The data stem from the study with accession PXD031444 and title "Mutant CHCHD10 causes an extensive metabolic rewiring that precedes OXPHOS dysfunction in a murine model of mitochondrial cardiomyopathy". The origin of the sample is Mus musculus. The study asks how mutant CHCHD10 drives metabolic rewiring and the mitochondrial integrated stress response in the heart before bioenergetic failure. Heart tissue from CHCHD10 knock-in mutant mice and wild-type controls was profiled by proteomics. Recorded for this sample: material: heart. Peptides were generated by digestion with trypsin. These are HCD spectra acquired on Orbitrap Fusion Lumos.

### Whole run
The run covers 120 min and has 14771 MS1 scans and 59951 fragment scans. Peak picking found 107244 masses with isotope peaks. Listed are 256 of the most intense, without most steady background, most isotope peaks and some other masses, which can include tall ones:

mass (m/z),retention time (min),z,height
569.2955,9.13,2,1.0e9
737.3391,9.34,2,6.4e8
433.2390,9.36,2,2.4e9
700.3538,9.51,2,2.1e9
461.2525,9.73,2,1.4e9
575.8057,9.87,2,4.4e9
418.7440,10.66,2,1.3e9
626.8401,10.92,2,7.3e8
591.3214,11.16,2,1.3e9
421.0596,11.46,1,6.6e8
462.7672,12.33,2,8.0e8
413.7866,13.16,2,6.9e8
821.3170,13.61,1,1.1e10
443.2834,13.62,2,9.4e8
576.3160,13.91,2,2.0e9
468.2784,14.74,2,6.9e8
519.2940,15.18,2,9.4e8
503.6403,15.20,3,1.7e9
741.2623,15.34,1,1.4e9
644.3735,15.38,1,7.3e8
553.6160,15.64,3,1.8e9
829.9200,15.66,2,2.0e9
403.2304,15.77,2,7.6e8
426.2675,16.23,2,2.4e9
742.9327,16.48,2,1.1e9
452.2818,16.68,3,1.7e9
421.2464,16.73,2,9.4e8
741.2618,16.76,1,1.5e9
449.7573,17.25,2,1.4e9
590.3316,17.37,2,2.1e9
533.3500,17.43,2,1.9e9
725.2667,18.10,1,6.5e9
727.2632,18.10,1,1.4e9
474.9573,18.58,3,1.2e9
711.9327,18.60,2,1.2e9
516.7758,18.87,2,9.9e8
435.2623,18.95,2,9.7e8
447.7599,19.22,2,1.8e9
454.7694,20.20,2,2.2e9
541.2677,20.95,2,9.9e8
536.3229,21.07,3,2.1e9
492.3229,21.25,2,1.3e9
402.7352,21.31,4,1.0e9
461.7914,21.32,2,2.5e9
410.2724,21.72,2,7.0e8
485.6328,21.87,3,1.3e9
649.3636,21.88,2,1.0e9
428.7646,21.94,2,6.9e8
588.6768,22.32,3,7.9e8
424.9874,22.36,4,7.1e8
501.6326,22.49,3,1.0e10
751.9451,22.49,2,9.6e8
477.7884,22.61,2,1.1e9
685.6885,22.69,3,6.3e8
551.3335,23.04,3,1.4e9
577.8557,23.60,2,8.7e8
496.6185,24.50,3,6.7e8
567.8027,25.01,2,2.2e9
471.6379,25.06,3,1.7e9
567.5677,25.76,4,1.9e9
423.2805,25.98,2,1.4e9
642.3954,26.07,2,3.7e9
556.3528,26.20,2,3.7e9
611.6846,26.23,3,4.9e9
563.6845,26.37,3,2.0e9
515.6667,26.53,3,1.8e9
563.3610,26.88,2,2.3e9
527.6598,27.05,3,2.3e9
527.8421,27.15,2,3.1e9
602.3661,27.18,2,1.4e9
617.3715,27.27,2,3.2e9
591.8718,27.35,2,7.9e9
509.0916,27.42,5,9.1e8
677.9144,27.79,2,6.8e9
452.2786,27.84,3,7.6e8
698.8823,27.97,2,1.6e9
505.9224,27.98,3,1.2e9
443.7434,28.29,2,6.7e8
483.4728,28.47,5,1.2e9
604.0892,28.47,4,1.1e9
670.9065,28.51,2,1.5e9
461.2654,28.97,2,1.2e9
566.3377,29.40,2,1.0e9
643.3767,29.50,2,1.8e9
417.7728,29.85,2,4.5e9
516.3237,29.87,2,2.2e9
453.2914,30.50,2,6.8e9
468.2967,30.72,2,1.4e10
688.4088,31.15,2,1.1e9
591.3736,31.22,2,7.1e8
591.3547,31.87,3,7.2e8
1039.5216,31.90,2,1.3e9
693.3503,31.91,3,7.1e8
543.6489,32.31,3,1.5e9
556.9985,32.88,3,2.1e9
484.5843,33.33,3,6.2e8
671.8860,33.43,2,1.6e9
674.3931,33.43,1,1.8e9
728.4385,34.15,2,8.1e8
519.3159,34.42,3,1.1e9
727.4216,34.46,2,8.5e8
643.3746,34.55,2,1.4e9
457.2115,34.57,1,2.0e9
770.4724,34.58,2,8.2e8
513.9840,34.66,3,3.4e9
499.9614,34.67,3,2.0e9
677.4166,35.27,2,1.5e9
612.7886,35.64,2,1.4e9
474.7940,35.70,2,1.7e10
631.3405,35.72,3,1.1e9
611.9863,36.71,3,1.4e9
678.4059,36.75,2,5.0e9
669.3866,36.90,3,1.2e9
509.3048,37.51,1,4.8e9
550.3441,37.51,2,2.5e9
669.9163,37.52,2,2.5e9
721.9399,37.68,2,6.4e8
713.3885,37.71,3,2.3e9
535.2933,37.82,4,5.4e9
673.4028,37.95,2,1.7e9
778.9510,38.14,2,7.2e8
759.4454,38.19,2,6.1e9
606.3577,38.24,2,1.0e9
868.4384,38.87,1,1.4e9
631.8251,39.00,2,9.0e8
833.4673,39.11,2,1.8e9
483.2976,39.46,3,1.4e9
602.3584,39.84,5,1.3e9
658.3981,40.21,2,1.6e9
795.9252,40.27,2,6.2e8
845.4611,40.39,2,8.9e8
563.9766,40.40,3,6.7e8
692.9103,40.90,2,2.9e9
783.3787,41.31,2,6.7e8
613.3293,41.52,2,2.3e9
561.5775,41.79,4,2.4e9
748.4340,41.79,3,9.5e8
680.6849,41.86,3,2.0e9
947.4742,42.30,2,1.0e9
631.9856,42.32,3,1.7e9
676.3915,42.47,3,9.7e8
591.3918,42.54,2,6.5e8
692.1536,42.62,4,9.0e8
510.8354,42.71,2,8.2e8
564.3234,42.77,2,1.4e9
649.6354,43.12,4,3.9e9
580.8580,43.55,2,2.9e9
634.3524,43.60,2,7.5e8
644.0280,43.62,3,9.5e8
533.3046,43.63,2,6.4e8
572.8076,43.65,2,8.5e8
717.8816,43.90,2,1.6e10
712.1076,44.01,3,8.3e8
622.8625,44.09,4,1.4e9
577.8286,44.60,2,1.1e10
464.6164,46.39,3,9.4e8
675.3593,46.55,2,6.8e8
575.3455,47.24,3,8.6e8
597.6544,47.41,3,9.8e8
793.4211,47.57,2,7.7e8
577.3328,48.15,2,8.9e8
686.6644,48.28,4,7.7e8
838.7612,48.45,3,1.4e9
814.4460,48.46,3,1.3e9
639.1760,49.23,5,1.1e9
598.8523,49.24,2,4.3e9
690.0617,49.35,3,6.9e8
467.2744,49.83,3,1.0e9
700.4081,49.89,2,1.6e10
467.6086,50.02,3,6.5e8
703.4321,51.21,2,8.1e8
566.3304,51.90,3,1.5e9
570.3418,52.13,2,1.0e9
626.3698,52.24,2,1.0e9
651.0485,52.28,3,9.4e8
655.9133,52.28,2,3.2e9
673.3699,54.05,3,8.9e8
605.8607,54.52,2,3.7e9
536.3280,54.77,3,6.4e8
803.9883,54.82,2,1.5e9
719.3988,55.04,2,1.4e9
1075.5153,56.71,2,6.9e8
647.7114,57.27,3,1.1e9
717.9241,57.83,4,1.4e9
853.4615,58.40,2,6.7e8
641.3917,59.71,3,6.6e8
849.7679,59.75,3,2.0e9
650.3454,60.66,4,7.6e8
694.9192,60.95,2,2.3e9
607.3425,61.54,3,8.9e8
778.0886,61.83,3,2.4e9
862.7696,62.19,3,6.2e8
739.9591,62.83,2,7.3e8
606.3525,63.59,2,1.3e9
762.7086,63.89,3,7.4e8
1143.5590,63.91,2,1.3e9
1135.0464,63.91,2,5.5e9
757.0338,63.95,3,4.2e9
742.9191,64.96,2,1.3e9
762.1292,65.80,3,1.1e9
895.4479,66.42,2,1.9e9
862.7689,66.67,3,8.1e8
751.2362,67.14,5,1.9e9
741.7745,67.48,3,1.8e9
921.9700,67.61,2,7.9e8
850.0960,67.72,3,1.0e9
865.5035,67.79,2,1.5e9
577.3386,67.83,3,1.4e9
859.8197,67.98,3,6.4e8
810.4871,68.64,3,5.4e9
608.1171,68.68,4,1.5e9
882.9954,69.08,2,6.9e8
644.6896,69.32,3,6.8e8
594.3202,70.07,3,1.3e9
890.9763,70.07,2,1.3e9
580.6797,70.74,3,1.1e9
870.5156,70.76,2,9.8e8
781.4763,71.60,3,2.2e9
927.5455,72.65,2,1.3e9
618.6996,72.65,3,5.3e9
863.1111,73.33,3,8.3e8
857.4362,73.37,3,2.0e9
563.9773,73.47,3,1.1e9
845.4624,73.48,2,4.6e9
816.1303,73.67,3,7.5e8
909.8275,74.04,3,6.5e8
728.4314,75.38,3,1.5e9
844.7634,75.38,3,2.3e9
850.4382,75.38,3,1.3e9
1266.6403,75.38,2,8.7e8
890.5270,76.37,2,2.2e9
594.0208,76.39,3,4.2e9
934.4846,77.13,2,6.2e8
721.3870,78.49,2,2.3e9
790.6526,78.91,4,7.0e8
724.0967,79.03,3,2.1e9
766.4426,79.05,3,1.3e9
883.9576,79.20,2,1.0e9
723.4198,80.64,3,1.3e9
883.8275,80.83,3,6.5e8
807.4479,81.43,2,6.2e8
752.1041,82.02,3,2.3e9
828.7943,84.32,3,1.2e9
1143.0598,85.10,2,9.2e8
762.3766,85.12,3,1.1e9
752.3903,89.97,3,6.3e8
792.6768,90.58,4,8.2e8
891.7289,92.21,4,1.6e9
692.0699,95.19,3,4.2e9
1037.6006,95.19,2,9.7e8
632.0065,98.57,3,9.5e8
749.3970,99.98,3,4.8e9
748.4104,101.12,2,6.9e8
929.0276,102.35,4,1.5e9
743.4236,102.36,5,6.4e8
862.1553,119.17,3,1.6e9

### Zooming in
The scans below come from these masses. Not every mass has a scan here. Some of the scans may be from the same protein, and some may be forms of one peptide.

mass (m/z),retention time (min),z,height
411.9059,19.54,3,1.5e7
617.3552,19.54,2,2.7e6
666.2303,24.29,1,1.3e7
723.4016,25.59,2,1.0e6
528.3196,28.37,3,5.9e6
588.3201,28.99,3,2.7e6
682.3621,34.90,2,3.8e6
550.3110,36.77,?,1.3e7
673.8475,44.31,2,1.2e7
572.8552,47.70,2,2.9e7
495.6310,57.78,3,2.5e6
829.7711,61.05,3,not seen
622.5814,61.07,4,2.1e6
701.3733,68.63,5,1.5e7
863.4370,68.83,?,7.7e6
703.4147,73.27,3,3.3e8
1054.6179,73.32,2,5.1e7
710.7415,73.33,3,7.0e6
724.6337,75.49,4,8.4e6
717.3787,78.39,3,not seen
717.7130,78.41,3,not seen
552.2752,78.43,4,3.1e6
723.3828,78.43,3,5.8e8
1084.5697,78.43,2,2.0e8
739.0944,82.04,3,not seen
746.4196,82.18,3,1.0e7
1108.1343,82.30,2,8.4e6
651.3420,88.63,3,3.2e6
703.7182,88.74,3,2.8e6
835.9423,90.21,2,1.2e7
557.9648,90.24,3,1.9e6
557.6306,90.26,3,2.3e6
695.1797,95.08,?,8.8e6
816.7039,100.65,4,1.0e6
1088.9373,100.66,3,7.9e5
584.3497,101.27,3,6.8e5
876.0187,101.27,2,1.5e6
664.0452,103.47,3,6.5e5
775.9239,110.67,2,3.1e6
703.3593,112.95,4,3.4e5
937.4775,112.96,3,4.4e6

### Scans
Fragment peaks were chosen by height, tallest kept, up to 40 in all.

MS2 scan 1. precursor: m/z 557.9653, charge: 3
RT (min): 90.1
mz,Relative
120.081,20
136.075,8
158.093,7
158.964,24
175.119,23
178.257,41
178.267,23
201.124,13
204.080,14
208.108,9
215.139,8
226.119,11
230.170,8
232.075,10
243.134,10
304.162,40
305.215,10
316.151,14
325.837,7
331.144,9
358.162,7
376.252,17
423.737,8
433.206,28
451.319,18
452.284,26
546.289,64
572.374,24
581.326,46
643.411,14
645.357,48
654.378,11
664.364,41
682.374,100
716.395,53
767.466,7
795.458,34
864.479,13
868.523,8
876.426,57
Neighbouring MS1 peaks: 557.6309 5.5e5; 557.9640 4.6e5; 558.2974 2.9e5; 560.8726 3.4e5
Explained peaks: 120.08 Imm-F | 158.09 y1-NH3 | 175.12 y1 | 204.08 int C[Carbamidomethyl]A-CO | 215.14 int TL | 232.08 int C[Carbamidomethyl]A | 243.13 int LE | 304.16 y2 | 305.22 whole tag | 331.14 int C[Carbamidomethyl]AV | 433.21 y3 | 452.28 b1 | 546.29 y4 | 581.33 b2 | 645.36 y5 | 654.38 a3 | 664.36 b3-H2O | 682.37 b3 | 716.40 y6 | 767.47 a4 | 795.46 b4 | 876.43 y7
Peptide call: [TMTpro]-FETLC[Carbamidomethyl]AVLEER with an M+1 precursor
Certainty: 0.99
Other contenders: -

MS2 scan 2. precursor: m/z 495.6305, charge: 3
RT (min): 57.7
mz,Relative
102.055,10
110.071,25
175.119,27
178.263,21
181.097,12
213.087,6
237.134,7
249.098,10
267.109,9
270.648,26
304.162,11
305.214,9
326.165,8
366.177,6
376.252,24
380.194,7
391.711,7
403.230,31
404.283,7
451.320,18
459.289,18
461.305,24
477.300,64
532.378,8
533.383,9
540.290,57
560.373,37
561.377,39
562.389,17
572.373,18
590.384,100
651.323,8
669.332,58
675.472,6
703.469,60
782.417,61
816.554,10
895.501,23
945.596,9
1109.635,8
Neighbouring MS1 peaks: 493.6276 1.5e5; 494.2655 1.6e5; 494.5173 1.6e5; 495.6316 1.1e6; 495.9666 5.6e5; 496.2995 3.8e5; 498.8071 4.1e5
Explained peaks: 102.06 Imm-E | 110.07 Imm-H | 175.12 y1 | 237.13 int HV | 249.10 int EH-H2O | 267.11 int EH | 270.65 y4^2 | 304.16 y2 | 305.21 whole tag | 326.17 y5-H2O^2 | 366.18 int EHV | 376.25 b1 | 380.19 int LEH | 391.71 y6^2 | 403.23 y3 | 459.29 b2-H2O | 477.30 b2 | 540.29 y4 | 562.39 a3 | 572.37 b3-H2O | 590.38 b3 | 651.32 y5-H2O | 669.33 y5 | 675.47 a4 | 703.47 b4 | 782.42 y6 | 816.55 b5 | 895.50 y7 | 945.60 b6 | 1109.64 y9
Peptide call: [TMTpro]-ATLLLEHVER
Certainty: 0.99
Other contenders: -

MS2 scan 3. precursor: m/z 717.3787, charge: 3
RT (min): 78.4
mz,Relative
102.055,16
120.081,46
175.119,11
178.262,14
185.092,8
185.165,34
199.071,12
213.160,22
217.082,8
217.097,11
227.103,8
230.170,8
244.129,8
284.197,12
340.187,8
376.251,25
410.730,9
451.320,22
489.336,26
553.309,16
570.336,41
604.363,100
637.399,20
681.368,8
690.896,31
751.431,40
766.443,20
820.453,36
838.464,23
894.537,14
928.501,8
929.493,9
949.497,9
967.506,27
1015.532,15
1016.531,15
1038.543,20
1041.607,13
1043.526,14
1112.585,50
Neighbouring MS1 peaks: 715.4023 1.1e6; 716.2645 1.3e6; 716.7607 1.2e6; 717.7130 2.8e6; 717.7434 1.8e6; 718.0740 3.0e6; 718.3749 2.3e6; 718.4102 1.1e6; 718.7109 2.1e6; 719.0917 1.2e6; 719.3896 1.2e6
Explained peaks: 102.06 Imm-E | 120.08 Imm-F | 175.12 y1 | 185.09 int PS | 199.07 int SE-H2O | 217.08 int SE | 376.25 b1 | 489.34 b2 | 553.31 y5-NH3 | 570.34 y5 | 604.36 b3 | 681.37 y6-NH3 | 751.43 b4 | 820.45 b5-H2O | 838.46 b5 | 928.50 y8 | 949.50 b6-H2O | 967.51 b6 | 1015.53 y9 | 1016.53 y9 iso1 | 1038.54 b7 | 1112.59 y10
Peptide call: [TMTpro]-ALDFSEAPSFT[Dehydrated]QPLANR
Certainty: 0.75
Other contenders: [TMTpro]-ALDFSEAPS[Dehydrated]FTQPLANR - 0.10

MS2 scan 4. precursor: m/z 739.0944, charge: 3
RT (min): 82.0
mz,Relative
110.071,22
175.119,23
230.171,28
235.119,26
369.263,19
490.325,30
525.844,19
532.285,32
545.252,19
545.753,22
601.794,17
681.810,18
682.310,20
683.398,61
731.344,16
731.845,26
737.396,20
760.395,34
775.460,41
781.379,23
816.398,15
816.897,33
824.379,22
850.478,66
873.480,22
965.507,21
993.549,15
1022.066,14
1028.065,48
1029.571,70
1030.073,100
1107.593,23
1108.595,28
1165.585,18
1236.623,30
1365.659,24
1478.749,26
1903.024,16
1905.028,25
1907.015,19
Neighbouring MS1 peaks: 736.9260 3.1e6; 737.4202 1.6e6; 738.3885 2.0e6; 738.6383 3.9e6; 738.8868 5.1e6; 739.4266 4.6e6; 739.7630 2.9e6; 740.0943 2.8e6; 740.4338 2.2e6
Explained peaks: 175.12 y1 | 369.26 b1^2 | 490.33 b3^2 | 525.84 b4^2 | 683.40 b7^2 | 737.40 y6 | 775.46 b9^2 | 850.48 y7 | 965.51 y8 | 1165.59 y10 | 1236.62 y11 | 1365.66 y12 | 1478.75 y13
Peptide call: [TMTpro]-K[TMTpro]LEAAEDIAYQLSR
Certainty: 0.99
Other contenders: -

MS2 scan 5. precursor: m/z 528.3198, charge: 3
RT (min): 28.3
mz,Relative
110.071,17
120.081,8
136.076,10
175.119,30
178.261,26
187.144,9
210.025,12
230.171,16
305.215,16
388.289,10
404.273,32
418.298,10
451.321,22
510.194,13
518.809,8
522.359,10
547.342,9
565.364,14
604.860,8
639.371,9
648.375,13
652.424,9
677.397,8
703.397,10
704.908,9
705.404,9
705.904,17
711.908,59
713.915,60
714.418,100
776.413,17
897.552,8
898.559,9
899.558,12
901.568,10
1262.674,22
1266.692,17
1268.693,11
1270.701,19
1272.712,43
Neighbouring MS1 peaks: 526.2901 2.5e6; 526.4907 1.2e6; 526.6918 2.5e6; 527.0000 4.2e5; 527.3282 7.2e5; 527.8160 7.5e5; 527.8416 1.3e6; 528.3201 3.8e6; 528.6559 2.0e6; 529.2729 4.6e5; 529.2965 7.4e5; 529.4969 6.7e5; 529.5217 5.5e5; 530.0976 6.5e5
Explained peaks: 175.12 y1 | 305.22 whole tag | 404.27 y4^2 | 418.30 b1 | 518.81 y6^2 | 547.34 b2 | 604.86 b5^2 | 639.37 b6-H2O^2 | 648.38 b6^2 | 776.41 b4
Peptide call: [TMTpro]-LENDK[TMTpro]SIR
Certainty: 0.99
Other contenders: -

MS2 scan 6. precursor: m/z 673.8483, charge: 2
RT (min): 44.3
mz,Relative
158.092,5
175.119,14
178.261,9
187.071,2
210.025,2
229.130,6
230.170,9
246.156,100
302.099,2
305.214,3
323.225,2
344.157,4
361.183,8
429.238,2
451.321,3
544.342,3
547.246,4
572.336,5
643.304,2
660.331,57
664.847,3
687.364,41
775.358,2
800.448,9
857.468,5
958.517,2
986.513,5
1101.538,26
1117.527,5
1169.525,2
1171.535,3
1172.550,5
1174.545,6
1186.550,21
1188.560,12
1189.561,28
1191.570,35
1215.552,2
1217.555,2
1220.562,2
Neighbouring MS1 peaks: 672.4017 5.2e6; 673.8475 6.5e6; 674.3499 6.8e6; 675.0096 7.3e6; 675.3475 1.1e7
Explained peaks: 158.09 y1-NH3 | 175.12 y1 | 187.07 int GE | 229.13 y2-NH3 | 246.16 y2 | 302.10 int GED | 305.21 whole tag | 344.16 y3-NH3 | 361.18 y3 | 544.34 a3 | 547.25 y5 | 572.34 b3 | 643.30 y6-NH3 | 660.33 y6 | 664.85 p-H2O^2 | 687.36 b4 | 775.36 y7 | 800.45 b5 | 857.47 b6 | 958.52 a7 | 986.51 b7 | 1101.54 b8
Peptide call: [TMTpro]-N[Ammonia-loss]GLDLGEDAR
Certainty: 0.70
Other contenders: none of these - 0.30

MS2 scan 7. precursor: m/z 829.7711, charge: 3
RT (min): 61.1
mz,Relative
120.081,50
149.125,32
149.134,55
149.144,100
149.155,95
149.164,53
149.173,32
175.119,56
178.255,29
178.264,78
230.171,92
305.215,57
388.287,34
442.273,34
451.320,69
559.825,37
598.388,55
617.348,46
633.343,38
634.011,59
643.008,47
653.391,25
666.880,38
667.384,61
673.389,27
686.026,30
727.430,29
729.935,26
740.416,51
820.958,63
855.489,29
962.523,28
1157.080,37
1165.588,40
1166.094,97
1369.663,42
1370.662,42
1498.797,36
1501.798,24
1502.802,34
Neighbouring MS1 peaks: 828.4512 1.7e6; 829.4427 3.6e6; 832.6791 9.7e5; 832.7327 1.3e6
Explained peaks: 120.08 Imm-F | 175.12 y1 | 305.22 whole tag | 442.27 b1 | 559.83 b4^2 | 673.39 b7^2 | 729.94 b8^2 | 1369.66 y12 | 1370.66 y12 iso1
Peptide call: [TMTpro]-HK[TMTpro]EDAGVIC[Carbamidomethyl]SEFMSLR
Certainty: 0.90
Other contenders: -

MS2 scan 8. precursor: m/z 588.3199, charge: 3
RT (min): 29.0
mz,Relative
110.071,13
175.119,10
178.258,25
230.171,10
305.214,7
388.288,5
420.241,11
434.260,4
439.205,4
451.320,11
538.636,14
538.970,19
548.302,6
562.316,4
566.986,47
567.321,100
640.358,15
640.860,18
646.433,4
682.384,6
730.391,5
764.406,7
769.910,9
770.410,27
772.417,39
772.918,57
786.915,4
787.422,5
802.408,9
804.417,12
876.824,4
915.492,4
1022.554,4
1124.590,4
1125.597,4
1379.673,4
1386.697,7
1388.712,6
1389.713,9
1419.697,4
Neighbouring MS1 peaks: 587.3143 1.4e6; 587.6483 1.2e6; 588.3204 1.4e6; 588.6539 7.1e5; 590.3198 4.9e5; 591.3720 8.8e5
Explained peaks: -
Peptide call: no confident match

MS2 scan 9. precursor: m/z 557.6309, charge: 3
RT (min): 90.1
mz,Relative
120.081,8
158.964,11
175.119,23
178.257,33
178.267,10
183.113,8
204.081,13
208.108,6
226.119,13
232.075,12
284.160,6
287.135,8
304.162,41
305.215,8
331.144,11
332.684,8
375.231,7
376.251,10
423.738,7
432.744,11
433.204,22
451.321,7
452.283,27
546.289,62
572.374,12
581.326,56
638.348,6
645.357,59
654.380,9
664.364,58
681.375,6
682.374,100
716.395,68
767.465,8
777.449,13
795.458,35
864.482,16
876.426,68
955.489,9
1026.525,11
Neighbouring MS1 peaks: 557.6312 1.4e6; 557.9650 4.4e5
Explained peaks: 120.08 Imm-F | 175.12 y1 | 204.08 int C[Carbamidomethyl]A-CO | 232.08 int C[Carbamidomethyl]A | 287.14 y2-NH3 | 304.16 y2 | 305.22 whole tag | 331.14 int C[Carbamidomethyl]AV | 433.20 y3 | 452.28 b1 | 546.29 y4 | 581.33 b2 | 645.36 y5 | 654.38 a3 | 664.36 b3-H2O | 682.37 b3 | 716.40 y6 | 767.47 a4 | 777.45 b4-H2O | 795.46 b4 | 876.43 y7 | 955.49 b5 | 1026.53 b6
Peptide call: [TMTpro]-FETLC[Carbamidomethyl]AVLEER
Certainty: 0.99
Other contenders: -

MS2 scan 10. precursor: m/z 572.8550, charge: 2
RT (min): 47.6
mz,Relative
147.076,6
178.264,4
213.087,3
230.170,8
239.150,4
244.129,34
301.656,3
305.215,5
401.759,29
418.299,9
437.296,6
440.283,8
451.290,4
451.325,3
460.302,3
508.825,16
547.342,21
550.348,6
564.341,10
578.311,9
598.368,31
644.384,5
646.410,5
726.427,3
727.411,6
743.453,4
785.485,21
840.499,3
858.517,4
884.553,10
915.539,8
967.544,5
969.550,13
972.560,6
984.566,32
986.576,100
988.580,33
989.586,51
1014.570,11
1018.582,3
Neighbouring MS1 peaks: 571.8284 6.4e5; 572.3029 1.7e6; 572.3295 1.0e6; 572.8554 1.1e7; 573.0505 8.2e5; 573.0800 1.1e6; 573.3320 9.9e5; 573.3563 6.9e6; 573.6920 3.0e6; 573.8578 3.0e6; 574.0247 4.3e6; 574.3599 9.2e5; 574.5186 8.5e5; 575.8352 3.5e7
Explained peaks: 147.08 y1 | 244.13 y2 | 305.22 whole tag | 401.76 b4^2 | 418.30 b1 | 451.29 b5^2 | 547.34 b2 | 564.34 p-NH3^2 | 598.37 y5 | 646.41 b3 | 727.41 y6 | 785.49 b4-NH3 | 884.55 b5-NH3
Peptide call: [TMTpro]-LEVRVPQ
Certainty: 0.99
Other contenders: -

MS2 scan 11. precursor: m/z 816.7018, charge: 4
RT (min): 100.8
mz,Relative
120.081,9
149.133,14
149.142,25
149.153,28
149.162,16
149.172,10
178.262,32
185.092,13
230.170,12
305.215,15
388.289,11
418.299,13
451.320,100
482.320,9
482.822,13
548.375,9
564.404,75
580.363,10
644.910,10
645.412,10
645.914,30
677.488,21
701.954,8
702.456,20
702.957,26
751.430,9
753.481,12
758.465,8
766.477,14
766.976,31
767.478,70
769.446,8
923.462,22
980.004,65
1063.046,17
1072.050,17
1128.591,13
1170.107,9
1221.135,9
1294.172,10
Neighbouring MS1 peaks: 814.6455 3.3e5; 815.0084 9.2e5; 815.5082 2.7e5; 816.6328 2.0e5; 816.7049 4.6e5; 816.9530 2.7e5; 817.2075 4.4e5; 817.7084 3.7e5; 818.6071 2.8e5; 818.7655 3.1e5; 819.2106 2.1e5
Explained peaks: 185.09 int PS | 305.22 whole tag | 418.30 b1 | 451.32 y1 | 564.40 y2 | 677.49 y3 | 751.43 b4-H2O | 769.45 b4 | 923.46 b13^2 | 980.00 b14^2 | 1063.05 b16-H2O^2 | 1072.05 b16^2 | 1128.59 b17^2 | 1170.11 b18-H2O^2 | 1221.14 b19-NH3^2
Peptide call: [TMTpro]-IYTSIGEDYDERVLPSITTEILK[TMTpro]
Certainty: 0.90
Other contenders: -

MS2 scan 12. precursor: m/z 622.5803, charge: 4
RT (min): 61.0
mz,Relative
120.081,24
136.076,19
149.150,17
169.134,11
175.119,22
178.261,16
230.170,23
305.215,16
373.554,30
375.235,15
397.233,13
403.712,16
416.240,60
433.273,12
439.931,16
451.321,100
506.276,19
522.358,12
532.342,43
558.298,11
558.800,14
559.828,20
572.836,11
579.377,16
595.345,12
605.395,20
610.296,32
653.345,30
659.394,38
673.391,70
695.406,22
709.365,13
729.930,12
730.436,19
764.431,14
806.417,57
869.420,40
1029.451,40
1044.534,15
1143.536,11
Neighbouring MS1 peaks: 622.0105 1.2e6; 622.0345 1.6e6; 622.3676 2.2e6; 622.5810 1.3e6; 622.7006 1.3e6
Same neutral mass as scan 7, in a different charge state and at about the same time. Shared peaks include scan 7's b4^2, b7^2, b8^2 and y1.
Explained peaks: 120.08 Imm-F | 175.12 y1 | 305.22 whole tag | 373.55 b4^3 | 375.24 y3 | 397.23 b5^3 | 416.24 b6^3 | 506.28 y4 | 559.83 b4^2 | 595.35 b5^2 | 653.35 y5 | 673.39 b7^2 | 729.93 b8^2 | 730.44 b8^2 iso1 | 869.42 y7 | 1029.45 y8
Peptide call: [TMTpro]-HK[TMTpro]EDAGVIC[Carbamidomethyl]SEFMSLR
Certainty: 0.99
Other contenders: -

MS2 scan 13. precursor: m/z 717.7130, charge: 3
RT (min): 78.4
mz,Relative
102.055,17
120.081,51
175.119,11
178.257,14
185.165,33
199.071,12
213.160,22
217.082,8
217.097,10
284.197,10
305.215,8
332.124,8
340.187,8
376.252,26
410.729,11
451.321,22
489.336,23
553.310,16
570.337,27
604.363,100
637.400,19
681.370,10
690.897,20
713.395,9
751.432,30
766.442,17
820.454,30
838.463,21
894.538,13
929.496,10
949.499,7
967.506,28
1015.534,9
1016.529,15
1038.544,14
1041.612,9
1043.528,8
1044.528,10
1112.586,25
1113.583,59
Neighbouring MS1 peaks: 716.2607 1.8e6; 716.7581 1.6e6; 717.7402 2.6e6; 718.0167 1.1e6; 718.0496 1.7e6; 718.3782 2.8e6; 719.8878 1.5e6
Explained peaks: 102.06 Imm-E | 120.08 Imm-F | 175.12 y1 | 199.07 int SE-H2O | 217.08 int SE | 305.22 whole tag | 376.25 b1 | 489.34 b2 | 553.31 y5-NH3 | 570.34 y5 | 604.36 b3 | 681.37 y6 | 751.43 b4 | 820.45 b5-H2O | 838.46 b5 | 949.50 b6-H2O | 967.51 b6 | 1038.54 b7
Peptide call: [TMTpro]-ALDFSEAPSFTQ[Ammonia-loss]PLANR
Certainty: 0.30
Other contenders: [TMTpro]-ALDFSEAPSFTQPLAN[Ammonia-loss]R - 0.10; none of these - 0.60

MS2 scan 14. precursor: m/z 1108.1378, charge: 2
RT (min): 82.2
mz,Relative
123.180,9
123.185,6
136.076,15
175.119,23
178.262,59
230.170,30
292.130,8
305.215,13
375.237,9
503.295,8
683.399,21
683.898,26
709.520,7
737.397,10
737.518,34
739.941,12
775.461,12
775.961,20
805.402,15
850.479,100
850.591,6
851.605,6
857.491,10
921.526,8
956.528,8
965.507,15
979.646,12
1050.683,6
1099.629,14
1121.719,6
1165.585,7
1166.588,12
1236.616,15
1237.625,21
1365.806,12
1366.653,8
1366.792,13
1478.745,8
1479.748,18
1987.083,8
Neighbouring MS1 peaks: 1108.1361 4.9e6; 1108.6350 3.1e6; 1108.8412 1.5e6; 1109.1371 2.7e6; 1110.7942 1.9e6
Same neutral mass as scan 4, at another charge and at about the same time. Recurring here: that scan's b9^2, y1, y6, y7, y8, y10, y11 and y13.
Explained peaks: 136.08 Imm-Y | 175.12 y1 | 292.13 int YQ | 305.22 whole tag | 375.24 y3 | 503.30 y4 | 683.40 b7^2 | 683.90 b7^2 iso1 | 709.52 a1 | 737.40 y6 | 737.52 b1 | 739.94 b8^2 | 775.46 b9^2 | 775.96 b9^2 iso1 | 850.48 y7 | 965.51 y8 | 979.65 b3 | 1050.68 b4 | 1099.63 p-NH3^2 | 1121.72 b5 | 1165.59 y10 | 1236.62 y11 | 1237.63 y11 iso1 | 1478.75 y13
Peptide call: [TMTpro]-K[TMTpro]LEAAEDIAYQLSR
Certainty: 0.99
Other contenders: -

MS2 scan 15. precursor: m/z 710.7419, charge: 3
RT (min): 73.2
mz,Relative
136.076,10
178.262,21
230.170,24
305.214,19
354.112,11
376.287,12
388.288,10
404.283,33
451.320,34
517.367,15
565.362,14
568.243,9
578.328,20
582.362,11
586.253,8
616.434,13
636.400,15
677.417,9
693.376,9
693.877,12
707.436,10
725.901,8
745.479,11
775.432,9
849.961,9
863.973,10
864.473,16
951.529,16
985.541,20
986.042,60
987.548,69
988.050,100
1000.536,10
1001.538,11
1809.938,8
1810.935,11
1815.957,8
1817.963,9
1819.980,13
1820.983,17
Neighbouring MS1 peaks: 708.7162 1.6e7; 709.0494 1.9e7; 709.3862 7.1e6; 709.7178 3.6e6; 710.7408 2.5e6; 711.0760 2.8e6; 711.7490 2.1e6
Explained peaks: 305.21 whole tag | 376.29 a1 | 404.28 b1 | 451.32 y1 | 517.37 b2 | 582.36 y2 | 616.43 b3 | 693.38 y11^2 | 693.88 y11^2 iso1 | 745.48 b4 | 863.97 y14^2 | 864.47 y14^2 iso1
Peptide call: [TMTpro]-VLVETEGPAGVAVMK[TMTpro] with a sodium ion in place of a proton (+21.982 Da); the site is not settled
Certainty: 0.40
Other contenders: none of these - 0.60

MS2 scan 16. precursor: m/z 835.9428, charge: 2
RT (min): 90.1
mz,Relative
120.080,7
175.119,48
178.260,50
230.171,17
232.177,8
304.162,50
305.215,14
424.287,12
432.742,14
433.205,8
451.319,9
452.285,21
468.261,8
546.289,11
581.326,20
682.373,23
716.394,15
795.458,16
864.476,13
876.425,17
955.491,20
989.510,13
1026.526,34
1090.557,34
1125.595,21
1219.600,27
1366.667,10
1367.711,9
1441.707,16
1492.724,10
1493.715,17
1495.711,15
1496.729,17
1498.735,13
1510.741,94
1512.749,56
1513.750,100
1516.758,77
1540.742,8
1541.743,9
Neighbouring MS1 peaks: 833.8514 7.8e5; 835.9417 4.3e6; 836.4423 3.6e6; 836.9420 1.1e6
The same neutral mass as scan 9, at another charge and at about the same time. The peaks in common include that scan's b5, b6, y1, y2, y3, y4, y6 and y7.
Explained peaks: 120.08 Imm-F | 175.12 y1 | 304.16 y2 | 305.22 whole tag | 424.29 a1 | 433.21 y3 | 452.29 b1 | 546.29 y4 | 581.33 b2 | 682.37 b3 | 716.39 y6 | 795.46 b4 | 876.43 y7 | 955.49 b5 | 989.51 y8 | 1026.53 b6 | 1090.56 y9 | 1125.60 b7 | 1219.60 y10 | 1367.71 b9
Peptide call: [TMTpro]-FETLC[Carbamidomethyl]AVLEER
Certainty: 0.99
Other contenders: -

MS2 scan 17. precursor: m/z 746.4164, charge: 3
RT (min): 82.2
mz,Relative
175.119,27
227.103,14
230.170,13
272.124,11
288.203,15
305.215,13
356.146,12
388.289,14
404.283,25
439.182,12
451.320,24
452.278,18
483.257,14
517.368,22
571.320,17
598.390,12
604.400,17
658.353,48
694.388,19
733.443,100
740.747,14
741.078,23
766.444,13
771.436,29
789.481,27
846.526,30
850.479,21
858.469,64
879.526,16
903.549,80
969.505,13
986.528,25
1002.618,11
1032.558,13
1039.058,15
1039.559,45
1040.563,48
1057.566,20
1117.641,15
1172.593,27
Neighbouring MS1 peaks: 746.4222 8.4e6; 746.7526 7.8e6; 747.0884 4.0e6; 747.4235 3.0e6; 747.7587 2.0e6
Explained peaks: 175.12 y1 | 305.22 whole tag | 483.26 y8^2 | 694.39 b7^2 | 740.75 p-NH3^3 | 741.08 p-NH3^3 iso1 | 850.48 y7
Peptide call: [TMTpro]-K[TMTpro]LEAAEDIAYQLSR with a sodium ion in place of a proton (+21.982 Da); the site is not settled
Certainty: 0.30
Other contenders: none of these - 0.70

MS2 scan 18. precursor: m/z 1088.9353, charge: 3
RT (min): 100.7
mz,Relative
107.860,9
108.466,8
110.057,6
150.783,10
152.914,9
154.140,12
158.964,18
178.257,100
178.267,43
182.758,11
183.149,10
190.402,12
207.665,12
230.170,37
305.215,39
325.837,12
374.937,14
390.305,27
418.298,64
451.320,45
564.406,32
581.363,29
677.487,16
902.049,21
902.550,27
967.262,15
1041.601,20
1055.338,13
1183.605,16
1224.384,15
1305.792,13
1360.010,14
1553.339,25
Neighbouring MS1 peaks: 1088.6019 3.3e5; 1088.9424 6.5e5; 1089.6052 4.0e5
Explained peaks: 305.22 whole tag | 390.31 a1 | 418.30 b1 | 451.32 y1 | 564.41 y2 | 581.36 b2 | 677.49 y3 | 902.05 y13^2 | 902.55 y13^2 iso1 | 1183.61 b8 | 1305.79 y9
Peptide call: [TMTpro]-IYTSIGEDYDERVLPSITTEILK[TMTpro] with an M+1 precursor
Certainty: 0.90
Other contenders: -

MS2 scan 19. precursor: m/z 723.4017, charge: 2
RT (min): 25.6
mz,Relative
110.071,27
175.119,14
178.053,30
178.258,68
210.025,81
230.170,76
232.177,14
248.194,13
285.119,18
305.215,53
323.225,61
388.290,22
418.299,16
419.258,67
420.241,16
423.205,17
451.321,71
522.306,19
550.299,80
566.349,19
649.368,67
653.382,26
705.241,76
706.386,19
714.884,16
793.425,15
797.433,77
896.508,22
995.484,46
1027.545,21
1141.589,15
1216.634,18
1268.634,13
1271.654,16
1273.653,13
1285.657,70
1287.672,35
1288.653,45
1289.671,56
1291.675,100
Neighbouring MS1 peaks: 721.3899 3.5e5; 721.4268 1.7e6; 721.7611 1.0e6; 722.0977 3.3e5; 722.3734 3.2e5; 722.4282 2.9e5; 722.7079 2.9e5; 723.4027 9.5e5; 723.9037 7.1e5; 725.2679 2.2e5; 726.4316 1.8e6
Explained peaks: 305.22 whole tag | 419.26 b1 | 451.32 y1 | 522.31 a2 | 550.30 b2 | 566.35 y2 | 649.37 b3 | 653.38 y3 | 706.39 b4 | 714.88 p-NH3^2 | 793.43 b5 | 797.43 y5 | 896.51 y6 | 995.48 b7 | 1027.55 y7
Peptide call: [TMTpro]-NMVGSSDK[TMTpro]
Certainty: 0.99
Other contenders: -

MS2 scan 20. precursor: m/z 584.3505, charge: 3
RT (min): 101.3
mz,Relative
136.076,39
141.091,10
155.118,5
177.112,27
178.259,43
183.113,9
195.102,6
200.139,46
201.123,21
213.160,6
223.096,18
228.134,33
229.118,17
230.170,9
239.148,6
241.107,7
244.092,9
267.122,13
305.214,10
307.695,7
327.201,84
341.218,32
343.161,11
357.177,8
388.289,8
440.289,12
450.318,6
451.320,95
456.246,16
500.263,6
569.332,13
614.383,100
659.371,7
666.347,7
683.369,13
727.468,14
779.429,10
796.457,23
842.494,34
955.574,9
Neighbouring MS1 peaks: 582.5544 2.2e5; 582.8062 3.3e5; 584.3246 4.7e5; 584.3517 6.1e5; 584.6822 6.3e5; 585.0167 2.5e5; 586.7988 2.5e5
Explained peaks: 136.08 Imm-Y | 200.14 a2 | 201.12 int VE-CO | 213.16 int LV | 228.13 b2 | 229.12 int VE | 244.09 int EN | 305.21 whole tag | 307.70 y2^2 | 341.22 b3 | 343.16 int VEN | 357.18 int ENI | 440.29 b4 | 451.32 y1 | 456.25 int LVEN | 569.33 b5 | 614.38 y2 | 666.35 b6-NH3 | 683.37 b6 | 727.47 y3 | 779.43 b7-NH3 | 796.46 b7 | 842.49 y4 | 955.57 y5
Peptide call: NLLVENIIDIYK[TMTpro]
Certainty: 0.99
Other contenders: -

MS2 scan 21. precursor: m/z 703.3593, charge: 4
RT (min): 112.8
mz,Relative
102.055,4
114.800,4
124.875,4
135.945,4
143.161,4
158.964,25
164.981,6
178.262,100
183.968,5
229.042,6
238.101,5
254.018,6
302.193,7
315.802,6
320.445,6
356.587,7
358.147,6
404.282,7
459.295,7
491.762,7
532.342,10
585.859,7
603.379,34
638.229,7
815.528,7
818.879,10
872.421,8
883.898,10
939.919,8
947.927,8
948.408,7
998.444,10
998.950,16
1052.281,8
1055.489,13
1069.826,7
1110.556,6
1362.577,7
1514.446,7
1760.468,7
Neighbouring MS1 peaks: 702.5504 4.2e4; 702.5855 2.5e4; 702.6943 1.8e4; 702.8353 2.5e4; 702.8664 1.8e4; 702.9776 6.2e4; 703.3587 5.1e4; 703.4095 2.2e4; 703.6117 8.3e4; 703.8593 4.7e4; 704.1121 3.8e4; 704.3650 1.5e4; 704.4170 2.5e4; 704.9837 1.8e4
Explained peaks: 102.06 Imm-E | 404.28 b1 | 532.34 b2 | 603.38 b3 | 815.53 b5 | 872.42 y7-NH3 | 883.90 y14^2 | 947.93 y15^2 | 998.44 y16^2 | 998.95 y16^2 iso1
Peptide call: [TMTpro]-VQAVITQMEEVC[Carbamidomethyl]QTIEDNSRR
Certainty: 0.90
Other contenders: -

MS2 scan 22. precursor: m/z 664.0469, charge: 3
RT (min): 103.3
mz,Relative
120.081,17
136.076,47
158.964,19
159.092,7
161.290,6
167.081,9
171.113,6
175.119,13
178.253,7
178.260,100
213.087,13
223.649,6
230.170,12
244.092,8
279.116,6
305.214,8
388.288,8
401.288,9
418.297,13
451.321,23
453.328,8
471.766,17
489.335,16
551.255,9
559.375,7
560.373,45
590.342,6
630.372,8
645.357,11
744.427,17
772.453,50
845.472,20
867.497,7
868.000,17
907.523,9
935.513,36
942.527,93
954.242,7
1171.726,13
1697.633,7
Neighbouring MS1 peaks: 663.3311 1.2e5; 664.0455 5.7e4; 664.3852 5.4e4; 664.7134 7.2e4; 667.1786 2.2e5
Explained peaks: 136.08 Imm-Y | 175.12 y1 | 213.09 int PD | 305.21 whole tag | 401.29 y3 | 418.30 b1 | 471.77 y8^2 | 489.34 b2 | 560.37 b3 | 645.36 y5 | 744.43 y6 | 772.45 b5 | 845.47 y7 | 907.52 a6 | 935.51 b6 | 942.53 y8
Peptide call: [TMTpro]-IAAPDYIPTVEDILR
Certainty: 0.99
Other contenders: -

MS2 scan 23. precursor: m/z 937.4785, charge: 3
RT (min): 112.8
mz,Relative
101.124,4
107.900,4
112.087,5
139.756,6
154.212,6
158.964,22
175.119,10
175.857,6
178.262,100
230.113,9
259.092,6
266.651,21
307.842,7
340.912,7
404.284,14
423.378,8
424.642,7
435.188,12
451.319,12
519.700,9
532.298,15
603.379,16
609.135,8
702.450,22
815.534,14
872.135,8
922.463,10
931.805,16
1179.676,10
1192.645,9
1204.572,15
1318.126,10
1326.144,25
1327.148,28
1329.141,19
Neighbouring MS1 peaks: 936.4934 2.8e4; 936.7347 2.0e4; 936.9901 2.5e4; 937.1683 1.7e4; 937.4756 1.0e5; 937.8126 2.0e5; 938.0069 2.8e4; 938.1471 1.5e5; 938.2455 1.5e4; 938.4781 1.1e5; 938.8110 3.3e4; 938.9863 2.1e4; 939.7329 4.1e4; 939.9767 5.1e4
Same neutral mass as scan 21, at another charge and at about the same time. The peaks in common include that scan's b1, b3 and b5.
Explained peaks: 112.09 Imm-R-NH3 | 175.12 y1 | 266.65 y4^2 | 404.28 b1 | 532.30 y4 | 603.38 b3 | 702.45 b4 | 815.53 b5 | 931.81 p-NH3^3
Peptide call: [TMTpro]-VQAVITQMEEVC[Carbamidomethyl]QTIEDNSRR
Certainty: 0.90
Other contenders: -

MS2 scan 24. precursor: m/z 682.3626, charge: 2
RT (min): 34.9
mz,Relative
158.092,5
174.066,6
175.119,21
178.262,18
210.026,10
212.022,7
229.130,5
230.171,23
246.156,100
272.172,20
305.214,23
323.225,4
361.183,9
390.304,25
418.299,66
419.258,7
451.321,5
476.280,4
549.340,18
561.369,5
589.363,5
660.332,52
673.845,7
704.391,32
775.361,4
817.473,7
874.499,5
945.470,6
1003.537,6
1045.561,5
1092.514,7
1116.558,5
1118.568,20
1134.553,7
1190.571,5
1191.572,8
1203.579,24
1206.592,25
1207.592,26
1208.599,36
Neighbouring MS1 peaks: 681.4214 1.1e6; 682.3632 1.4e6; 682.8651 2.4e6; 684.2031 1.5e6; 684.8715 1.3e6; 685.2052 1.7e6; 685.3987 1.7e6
Explained peaks: 158.09 y1-NH3 | 175.12 y1 | 229.13 y2-NH3 | 246.16 y2 | 305.21 whole tag | 361.18 y3 | 419.26 b1 | 476.28 b2 | 561.37 a3 | 589.36 b3 | 660.33 y6 | 673.85 p-NH3^2 | 704.39 b4 | 775.36 y7 | 817.47 b5 | 874.50 b6 | 945.47 y9 | 1003.54 b7 | 1118.57 b8
Peptide call: [TMTpro]-NGLDLGEDAR
Certainty: 0.99
Other contenders: -

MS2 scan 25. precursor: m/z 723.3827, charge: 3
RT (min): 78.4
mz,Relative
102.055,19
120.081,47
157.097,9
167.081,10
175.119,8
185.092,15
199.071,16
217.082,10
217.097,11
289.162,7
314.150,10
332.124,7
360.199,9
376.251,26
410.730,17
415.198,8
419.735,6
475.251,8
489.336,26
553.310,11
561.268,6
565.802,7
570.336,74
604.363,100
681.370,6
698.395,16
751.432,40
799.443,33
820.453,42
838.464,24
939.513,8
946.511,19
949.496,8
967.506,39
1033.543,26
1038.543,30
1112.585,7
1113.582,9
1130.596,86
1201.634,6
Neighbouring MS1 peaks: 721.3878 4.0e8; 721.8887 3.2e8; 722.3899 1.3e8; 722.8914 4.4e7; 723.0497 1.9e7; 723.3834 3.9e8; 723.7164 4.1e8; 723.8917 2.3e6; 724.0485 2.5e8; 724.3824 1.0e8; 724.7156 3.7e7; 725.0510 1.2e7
Explained peaks: 102.06 Imm-E | 120.08 Imm-F | 157.10 int PS-CO | 167.08 int PS-H2O | 175.12 y1 | 185.09 int PS | 199.07 int SE-H2O | 217.08 int SE | 289.16 y2 | 360.20 y3 | 376.25 b1 | 489.34 b2 | 553.31 y5-NH3 | 561.27 int PSFTQ | 565.80 y10^2 | 570.34 y5 | 604.36 b3 | 681.37 y6-NH3 | 698.40 y6 | 751.43 b4 | 799.44 y7 | 820.45 b5-H2O | 838.46 b5 | 939.51 a6 | 946.51 y8 | 949.50 b6-H2O | 967.51 b6 | 1033.54 y9 | 1038.54 b7 | 1112.59 y10-H2O | 1113.58 y10-H2O iso1 | 1130.60 y10 | 1201.63 y11
Peptide call: [TMTpro]-ALDFSEAPSFTQPLANR
Certainty: 0.99
Other contenders: -

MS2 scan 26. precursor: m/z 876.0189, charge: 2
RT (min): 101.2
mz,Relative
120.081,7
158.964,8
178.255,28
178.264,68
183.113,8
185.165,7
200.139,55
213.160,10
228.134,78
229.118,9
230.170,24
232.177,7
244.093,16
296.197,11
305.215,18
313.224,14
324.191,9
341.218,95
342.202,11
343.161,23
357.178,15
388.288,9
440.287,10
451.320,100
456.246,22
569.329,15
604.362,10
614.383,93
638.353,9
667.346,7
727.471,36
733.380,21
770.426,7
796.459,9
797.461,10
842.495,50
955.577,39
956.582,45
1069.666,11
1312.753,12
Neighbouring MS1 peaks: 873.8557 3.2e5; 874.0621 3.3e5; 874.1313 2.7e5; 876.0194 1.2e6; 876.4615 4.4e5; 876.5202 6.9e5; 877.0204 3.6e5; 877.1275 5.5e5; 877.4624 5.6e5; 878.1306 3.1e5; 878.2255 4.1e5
The same neutral mass as scan 20, at another charge and at about the same time. Shared peaks include scan 20's b4, b5, b7, y1, y2, y3, y4 and y5.
Explained peaks: 185.17 int LV-CO | 200.14 a2 | 213.16 int LV | 228.13 b2 | 229.12 int VE | 244.09 int EN | 305.22 whole tag | 313.22 a3 | 324.19 b3-NH3 | 341.22 b3 | 342.20 int LVE | 343.16 int VEN | 357.18 int ENI | 440.29 b4 | 451.32 y1 | 456.25 int LVEN | 569.33 b5 | 614.38 y2 | 727.47 y3 | 796.46 b7 | 842.50 y4 | 955.58 y5 | 956.58 y5 iso1
Peptide call: NLLVENIIDIYK[TMTpro]
Certainty: 0.99
Other contenders: -

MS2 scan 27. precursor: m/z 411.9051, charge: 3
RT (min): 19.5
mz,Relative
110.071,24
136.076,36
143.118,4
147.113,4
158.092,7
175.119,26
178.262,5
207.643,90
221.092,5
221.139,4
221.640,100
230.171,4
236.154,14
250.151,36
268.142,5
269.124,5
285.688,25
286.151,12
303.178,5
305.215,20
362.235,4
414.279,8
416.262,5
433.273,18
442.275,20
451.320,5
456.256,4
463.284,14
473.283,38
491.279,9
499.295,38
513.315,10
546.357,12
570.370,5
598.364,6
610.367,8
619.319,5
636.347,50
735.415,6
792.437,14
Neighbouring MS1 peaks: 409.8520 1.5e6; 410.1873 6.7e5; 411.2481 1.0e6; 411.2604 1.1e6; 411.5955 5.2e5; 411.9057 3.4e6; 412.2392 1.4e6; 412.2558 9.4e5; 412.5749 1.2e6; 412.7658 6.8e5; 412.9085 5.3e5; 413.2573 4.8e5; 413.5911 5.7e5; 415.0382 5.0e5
Explained peaks: 110.07 Imm-H | 136.08 Imm-Y | 158.09 y1-NH3 | 175.12 y1 | 221.09 int YG | 221.64 b1^2 | 250.15 b2^2 | 286.15 y2-NH3 | 303.18 y2 | 305.22 whole tag | 414.28 a1 | 416.26 y3 | 442.28 b1 | 456.26 y4-NH3 | 473.28 y4 | 499.30 b2 | 570.37 a3 | 598.36 b3 | 619.32 y5-NH3 | 636.35 y5 | 735.42 y6 | 792.44 y7
Peptide call: [TMTpro]-HGVYGLQR
Certainty: 0.99
Other contenders: -

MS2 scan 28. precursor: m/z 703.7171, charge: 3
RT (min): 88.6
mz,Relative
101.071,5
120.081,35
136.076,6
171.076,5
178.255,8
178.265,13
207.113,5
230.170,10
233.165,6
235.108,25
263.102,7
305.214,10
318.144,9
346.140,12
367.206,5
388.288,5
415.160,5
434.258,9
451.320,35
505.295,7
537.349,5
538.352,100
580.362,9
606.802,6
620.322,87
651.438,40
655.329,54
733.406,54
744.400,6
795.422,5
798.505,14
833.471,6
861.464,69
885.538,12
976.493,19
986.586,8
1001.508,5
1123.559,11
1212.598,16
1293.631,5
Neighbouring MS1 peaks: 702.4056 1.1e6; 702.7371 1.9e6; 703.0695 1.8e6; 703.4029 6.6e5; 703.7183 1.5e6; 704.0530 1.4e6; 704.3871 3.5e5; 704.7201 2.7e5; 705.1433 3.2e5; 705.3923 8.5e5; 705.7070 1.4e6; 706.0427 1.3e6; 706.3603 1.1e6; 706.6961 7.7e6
Explained peaks: 101.07 Imm-Q | 120.08 Imm-F | 207.11 int SF-CO | 235.11 int SF | 263.10 int N[Deamidated]F | 305.21 whole tag | 434.26 b1 | 451.32 y1 | 505.30 b2 | 538.35 y2 | 620.32 b3 | 651.44 y3 | 733.41 b4 | 798.51 y4 | 833.47 a5 | 861.46 b5 | 885.54 y5 | 976.49 b6 | 986.59 y6 | 1123.56 b7 | 1293.63 b9-H2O
Peptide call: [TMTpro]-EADIQN[Deamidated]FTSFISK[TMTpro]
Certainty: 0.98
Other contenders: -

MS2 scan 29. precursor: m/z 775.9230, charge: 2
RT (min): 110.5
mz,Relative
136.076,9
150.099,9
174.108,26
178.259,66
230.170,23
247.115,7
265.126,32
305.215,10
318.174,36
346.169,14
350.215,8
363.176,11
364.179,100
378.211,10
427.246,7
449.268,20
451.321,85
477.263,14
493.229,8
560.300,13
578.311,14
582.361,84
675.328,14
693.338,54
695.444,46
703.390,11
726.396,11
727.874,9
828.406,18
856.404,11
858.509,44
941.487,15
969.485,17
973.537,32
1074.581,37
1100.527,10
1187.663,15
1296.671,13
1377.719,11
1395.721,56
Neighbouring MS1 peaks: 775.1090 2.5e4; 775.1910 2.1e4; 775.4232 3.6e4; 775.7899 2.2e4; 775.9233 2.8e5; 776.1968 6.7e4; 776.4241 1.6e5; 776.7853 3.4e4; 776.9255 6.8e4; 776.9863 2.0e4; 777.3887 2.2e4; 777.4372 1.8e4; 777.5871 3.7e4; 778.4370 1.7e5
Explained peaks: 136.08 Imm-Y | 305.22 whole tag | 451.32 y1 | 560.30 b3-H2O | 578.31 b3 | 582.36 y2 | 941.49 a6 | 969.49 b6 | 973.54 y5 | 1100.53 b7
Peptide call: [TMTpro]-ESGYVEMK[TMTpro]
Certainty: 0.90
Other contenders: -

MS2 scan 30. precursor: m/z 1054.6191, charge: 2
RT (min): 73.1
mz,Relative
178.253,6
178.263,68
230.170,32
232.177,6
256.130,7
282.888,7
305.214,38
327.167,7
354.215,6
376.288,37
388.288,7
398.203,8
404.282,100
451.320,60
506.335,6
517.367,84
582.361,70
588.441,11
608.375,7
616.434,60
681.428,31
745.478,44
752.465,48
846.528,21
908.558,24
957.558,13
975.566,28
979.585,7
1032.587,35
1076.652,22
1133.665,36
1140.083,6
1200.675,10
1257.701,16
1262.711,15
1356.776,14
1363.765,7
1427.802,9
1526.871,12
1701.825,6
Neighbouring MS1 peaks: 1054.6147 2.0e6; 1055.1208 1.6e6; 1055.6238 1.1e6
Explained peaks: 305.21 whole tag | 376.29 a1 | 404.28 b1 | 451.32 y1 | 517.37 b2 | 582.36 y2 | 588.44 a3 | 616.43 b3 | 681.43 y3 | 745.48 b4 | 752.47 y4 | 846.53 b5 | 908.56 y6 | 957.56 b6-H2O | 975.57 b6 | 979.59 y7 | 1032.59 b7 | 1076.65 y8 | 1133.67 y9 | 1200.68 b9 | 1257.70 b10 | 1262.71 y10 | 1356.78 b11 | 1363.77 y11 | 1427.80 b12 | 1526.87 b13
Peptide call: [TMTpro]-VLVETEGPAGVAVMK[TMTpro]
Certainty: 0.99
Other contenders: -

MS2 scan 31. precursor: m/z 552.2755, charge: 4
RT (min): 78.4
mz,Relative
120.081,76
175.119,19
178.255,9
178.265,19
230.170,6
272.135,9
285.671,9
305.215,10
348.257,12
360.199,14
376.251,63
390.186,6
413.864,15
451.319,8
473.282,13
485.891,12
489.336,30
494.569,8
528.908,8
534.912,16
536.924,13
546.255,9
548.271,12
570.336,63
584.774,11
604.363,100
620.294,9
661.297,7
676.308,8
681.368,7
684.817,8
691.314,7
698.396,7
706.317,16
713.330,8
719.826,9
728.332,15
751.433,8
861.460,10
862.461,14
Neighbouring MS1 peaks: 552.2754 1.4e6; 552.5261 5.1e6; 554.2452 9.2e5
Explained peaks: -
Peptide call: unassigned

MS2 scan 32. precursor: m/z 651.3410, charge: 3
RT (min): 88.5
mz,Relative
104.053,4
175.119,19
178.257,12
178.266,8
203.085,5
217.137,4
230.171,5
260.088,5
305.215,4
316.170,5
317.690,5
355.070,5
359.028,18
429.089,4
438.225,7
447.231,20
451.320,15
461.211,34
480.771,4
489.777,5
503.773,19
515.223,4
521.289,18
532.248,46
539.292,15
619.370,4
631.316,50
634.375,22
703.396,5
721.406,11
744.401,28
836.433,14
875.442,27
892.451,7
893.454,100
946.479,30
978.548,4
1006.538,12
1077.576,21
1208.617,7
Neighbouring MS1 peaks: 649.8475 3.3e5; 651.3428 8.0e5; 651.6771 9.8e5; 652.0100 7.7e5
Explained peaks: 104.05 Imm-M | 175.12 y1 | 203.09 int AM | 260.09 int SDG | 305.22 whole tag | 316.17 int IAM | 438.23 y8^2 | 461.21 y4 | 515.22 y5-NH3 | 521.29 b2 | 532.25 y5 | 631.32 y6 | 634.38 b3 | 703.40 b4-H2O | 721.41 b4 | 744.40 y7 | 836.43 b5 | 875.44 y8 | 893.45 b6 | 946.48 y9 | 978.55 a7 | 1006.54 b7 | 1077.58 b8 | 1208.62 b9
Peptide call: [TMTpro]-SELSDGIAMLVAGNDR
Certainty: 0.99
Other contenders: -

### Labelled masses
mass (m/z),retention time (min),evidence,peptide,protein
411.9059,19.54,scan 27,[TMTpro]-HGVYGLQR,Trim54 (or a close relative)
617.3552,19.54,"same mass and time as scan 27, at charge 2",[TMTpro]-HGVYGLQR,Trim54 (or a close relative)
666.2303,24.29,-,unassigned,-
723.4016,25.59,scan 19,[TMTpro]-NMVGSSDK[TMTpro],Mybpc3
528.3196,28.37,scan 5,[TMTpro]-LENDK[TMTpro]SIR,Eci1
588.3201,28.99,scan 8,unassigned,-
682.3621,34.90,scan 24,[TMTpro]-NGLDLGEDAR,Mybpc3
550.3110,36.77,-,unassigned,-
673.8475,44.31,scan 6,[TMTpro]-N[Ammonia-loss]GLDLGEDAR (uncertain),"Mybpc3, if the peptide is right"
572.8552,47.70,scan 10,[TMTpro]-LEVRVPQ,Mybpc3 (or a close relative)
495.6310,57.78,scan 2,[TMTpro]-ATLLLEHVER,Acsl6
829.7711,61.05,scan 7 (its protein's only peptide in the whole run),[TMTpro]-HK[TMTpro]EDAGVIC[Carbamidomethyl]SEFMSLR,Cd163 (rests on one peptide)
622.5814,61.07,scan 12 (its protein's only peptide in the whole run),[TMTpro]-HK[TMTpro]EDAGVIC[Carbamidomethyl]SEFMSLR,Cd163 (rests on one peptide)
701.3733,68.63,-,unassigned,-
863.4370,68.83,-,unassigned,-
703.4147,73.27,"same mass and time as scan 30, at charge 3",[TMTpro]-VLVETEGPAGVAVMK[TMTpro],Eci1
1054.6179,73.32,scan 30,[TMTpro]-VLVETEGPAGVAVMK[TMTpro],Eci1
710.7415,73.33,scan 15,[TMTpro]-VLVETEGPAGVAVMK[TMTpro] + a sodium ion in place of a proton (+21.982 Da) (site open) (only a guess),"Eci1, if the peptide is right"
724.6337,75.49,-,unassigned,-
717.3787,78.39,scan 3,[TMTpro]-ALDFSEAPSFT[Dehydrated]QPLANR (site uncertain),Mybpc3
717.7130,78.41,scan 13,[TMTpro]-ALDFSEAPSFTQ[Ammonia-loss]PLANR (only a guess),"Mybpc3, if the peptide is right"
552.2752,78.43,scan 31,unassigned,-
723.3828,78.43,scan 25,[TMTpro]-ALDFSEAPSFTQPLANR,Mybpc3
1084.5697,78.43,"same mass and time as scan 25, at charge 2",[TMTpro]-ALDFSEAPSFTQPLANR,Mybpc3
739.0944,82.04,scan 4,[TMTpro]-K[TMTpro]LEAAEDIAYQLSR,Phb1
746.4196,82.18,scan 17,"[TMTpro]-K[TMTpro]LEAAEDIAYQLSR plus a sodium ion in place of a proton (+21.982 Da), site not determined (only a guess)","Phb1, if the peptide is right"
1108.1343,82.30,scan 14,[TMTpro]-K[TMTpro]LEAAEDIAYQLSR,Phb1
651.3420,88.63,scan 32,[TMTpro]-SELSDGIAMLVAGNDR,Trim54
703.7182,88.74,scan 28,[TMTpro]-EADIQN[Deamidated]FTSFISK[TMTpro],Eci1
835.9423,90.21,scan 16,[TMTpro]-FETLC[Carbamidomethyl]AVLEER,Trim54
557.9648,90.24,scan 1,[TMTpro]-FETLC[Carbamidomethyl]AVLEER with an M+1 precursor,Trim54
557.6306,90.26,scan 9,[TMTpro]-FETLC[Carbamidomethyl]AVLEER,Trim54
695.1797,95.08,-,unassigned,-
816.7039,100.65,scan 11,[TMTpro]-IYTSIGEDYDERVLPSITTEILK[TMTpro],Phb1
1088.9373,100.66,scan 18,[TMTpro]-IYTSIGEDYDERVLPSITTEILK[TMTpro] with an M+1 precursor,Phb1
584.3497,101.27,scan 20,NLLVENIIDIYK[TMTpro],Trim54 (or a close relative)
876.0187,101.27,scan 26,NLLVENIIDIYK[TMTpro],Trim54 (or a close relative)
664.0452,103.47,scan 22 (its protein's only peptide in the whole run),[TMTpro]-IAAPDYIPTVEDILR,Gnaz (rests on one peptide)
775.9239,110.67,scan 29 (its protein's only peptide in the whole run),[TMTpro]-ESGYVEMK[TMTpro],Pear1 (rests on one peptide)
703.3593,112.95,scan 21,[TMTpro]-VQAVITQMEEVC[Carbamidomethyl]QTIEDNSRR,Trim54
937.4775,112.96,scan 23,[TMTpro]-VQAVITQMEEVC[Carbamidomethyl]QTIEDNSRR,Trim54

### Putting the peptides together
- Scans 1, 9, 16, 20, 21, 23, 26, 27 and 32: 5 peptides of Tripartite motif-containing protein 54 (Trim54, Q9ERP3). These scans cover residues 90-109, 172-208 and 217-227 of its 366 residues. 2 of the peptides could also come from a close relative.
- Scans 3, 10, 19, 24 and 25: 4 peptides of Myosin-binding protein C, cardiac-type (Mybpc3, O70468). These scans cover residues 1139-1146, 1170-1186, 1213-1222 and 1264-1270 of its 1270 residues. 1 of the peptides could also come from a close relative. Scans 6 and 13 may belong here too.
- Scans 4, 11, 14 and 18: 2 peptides of Prohibitin 1 (Phb1, P67778). These scans cover residues 106-128 and 240-253 of its 272 residues. Scan 17 may belong here too.
- Scans 5, 28 and 30: 3 peptides of Enoyl-CoA delta isomerase 1, mitochondrial (Eci1, P42125). These scans cover residues 34-48, 72-79 and 258-270 of its 289 residues. Scan 15 may belong here too.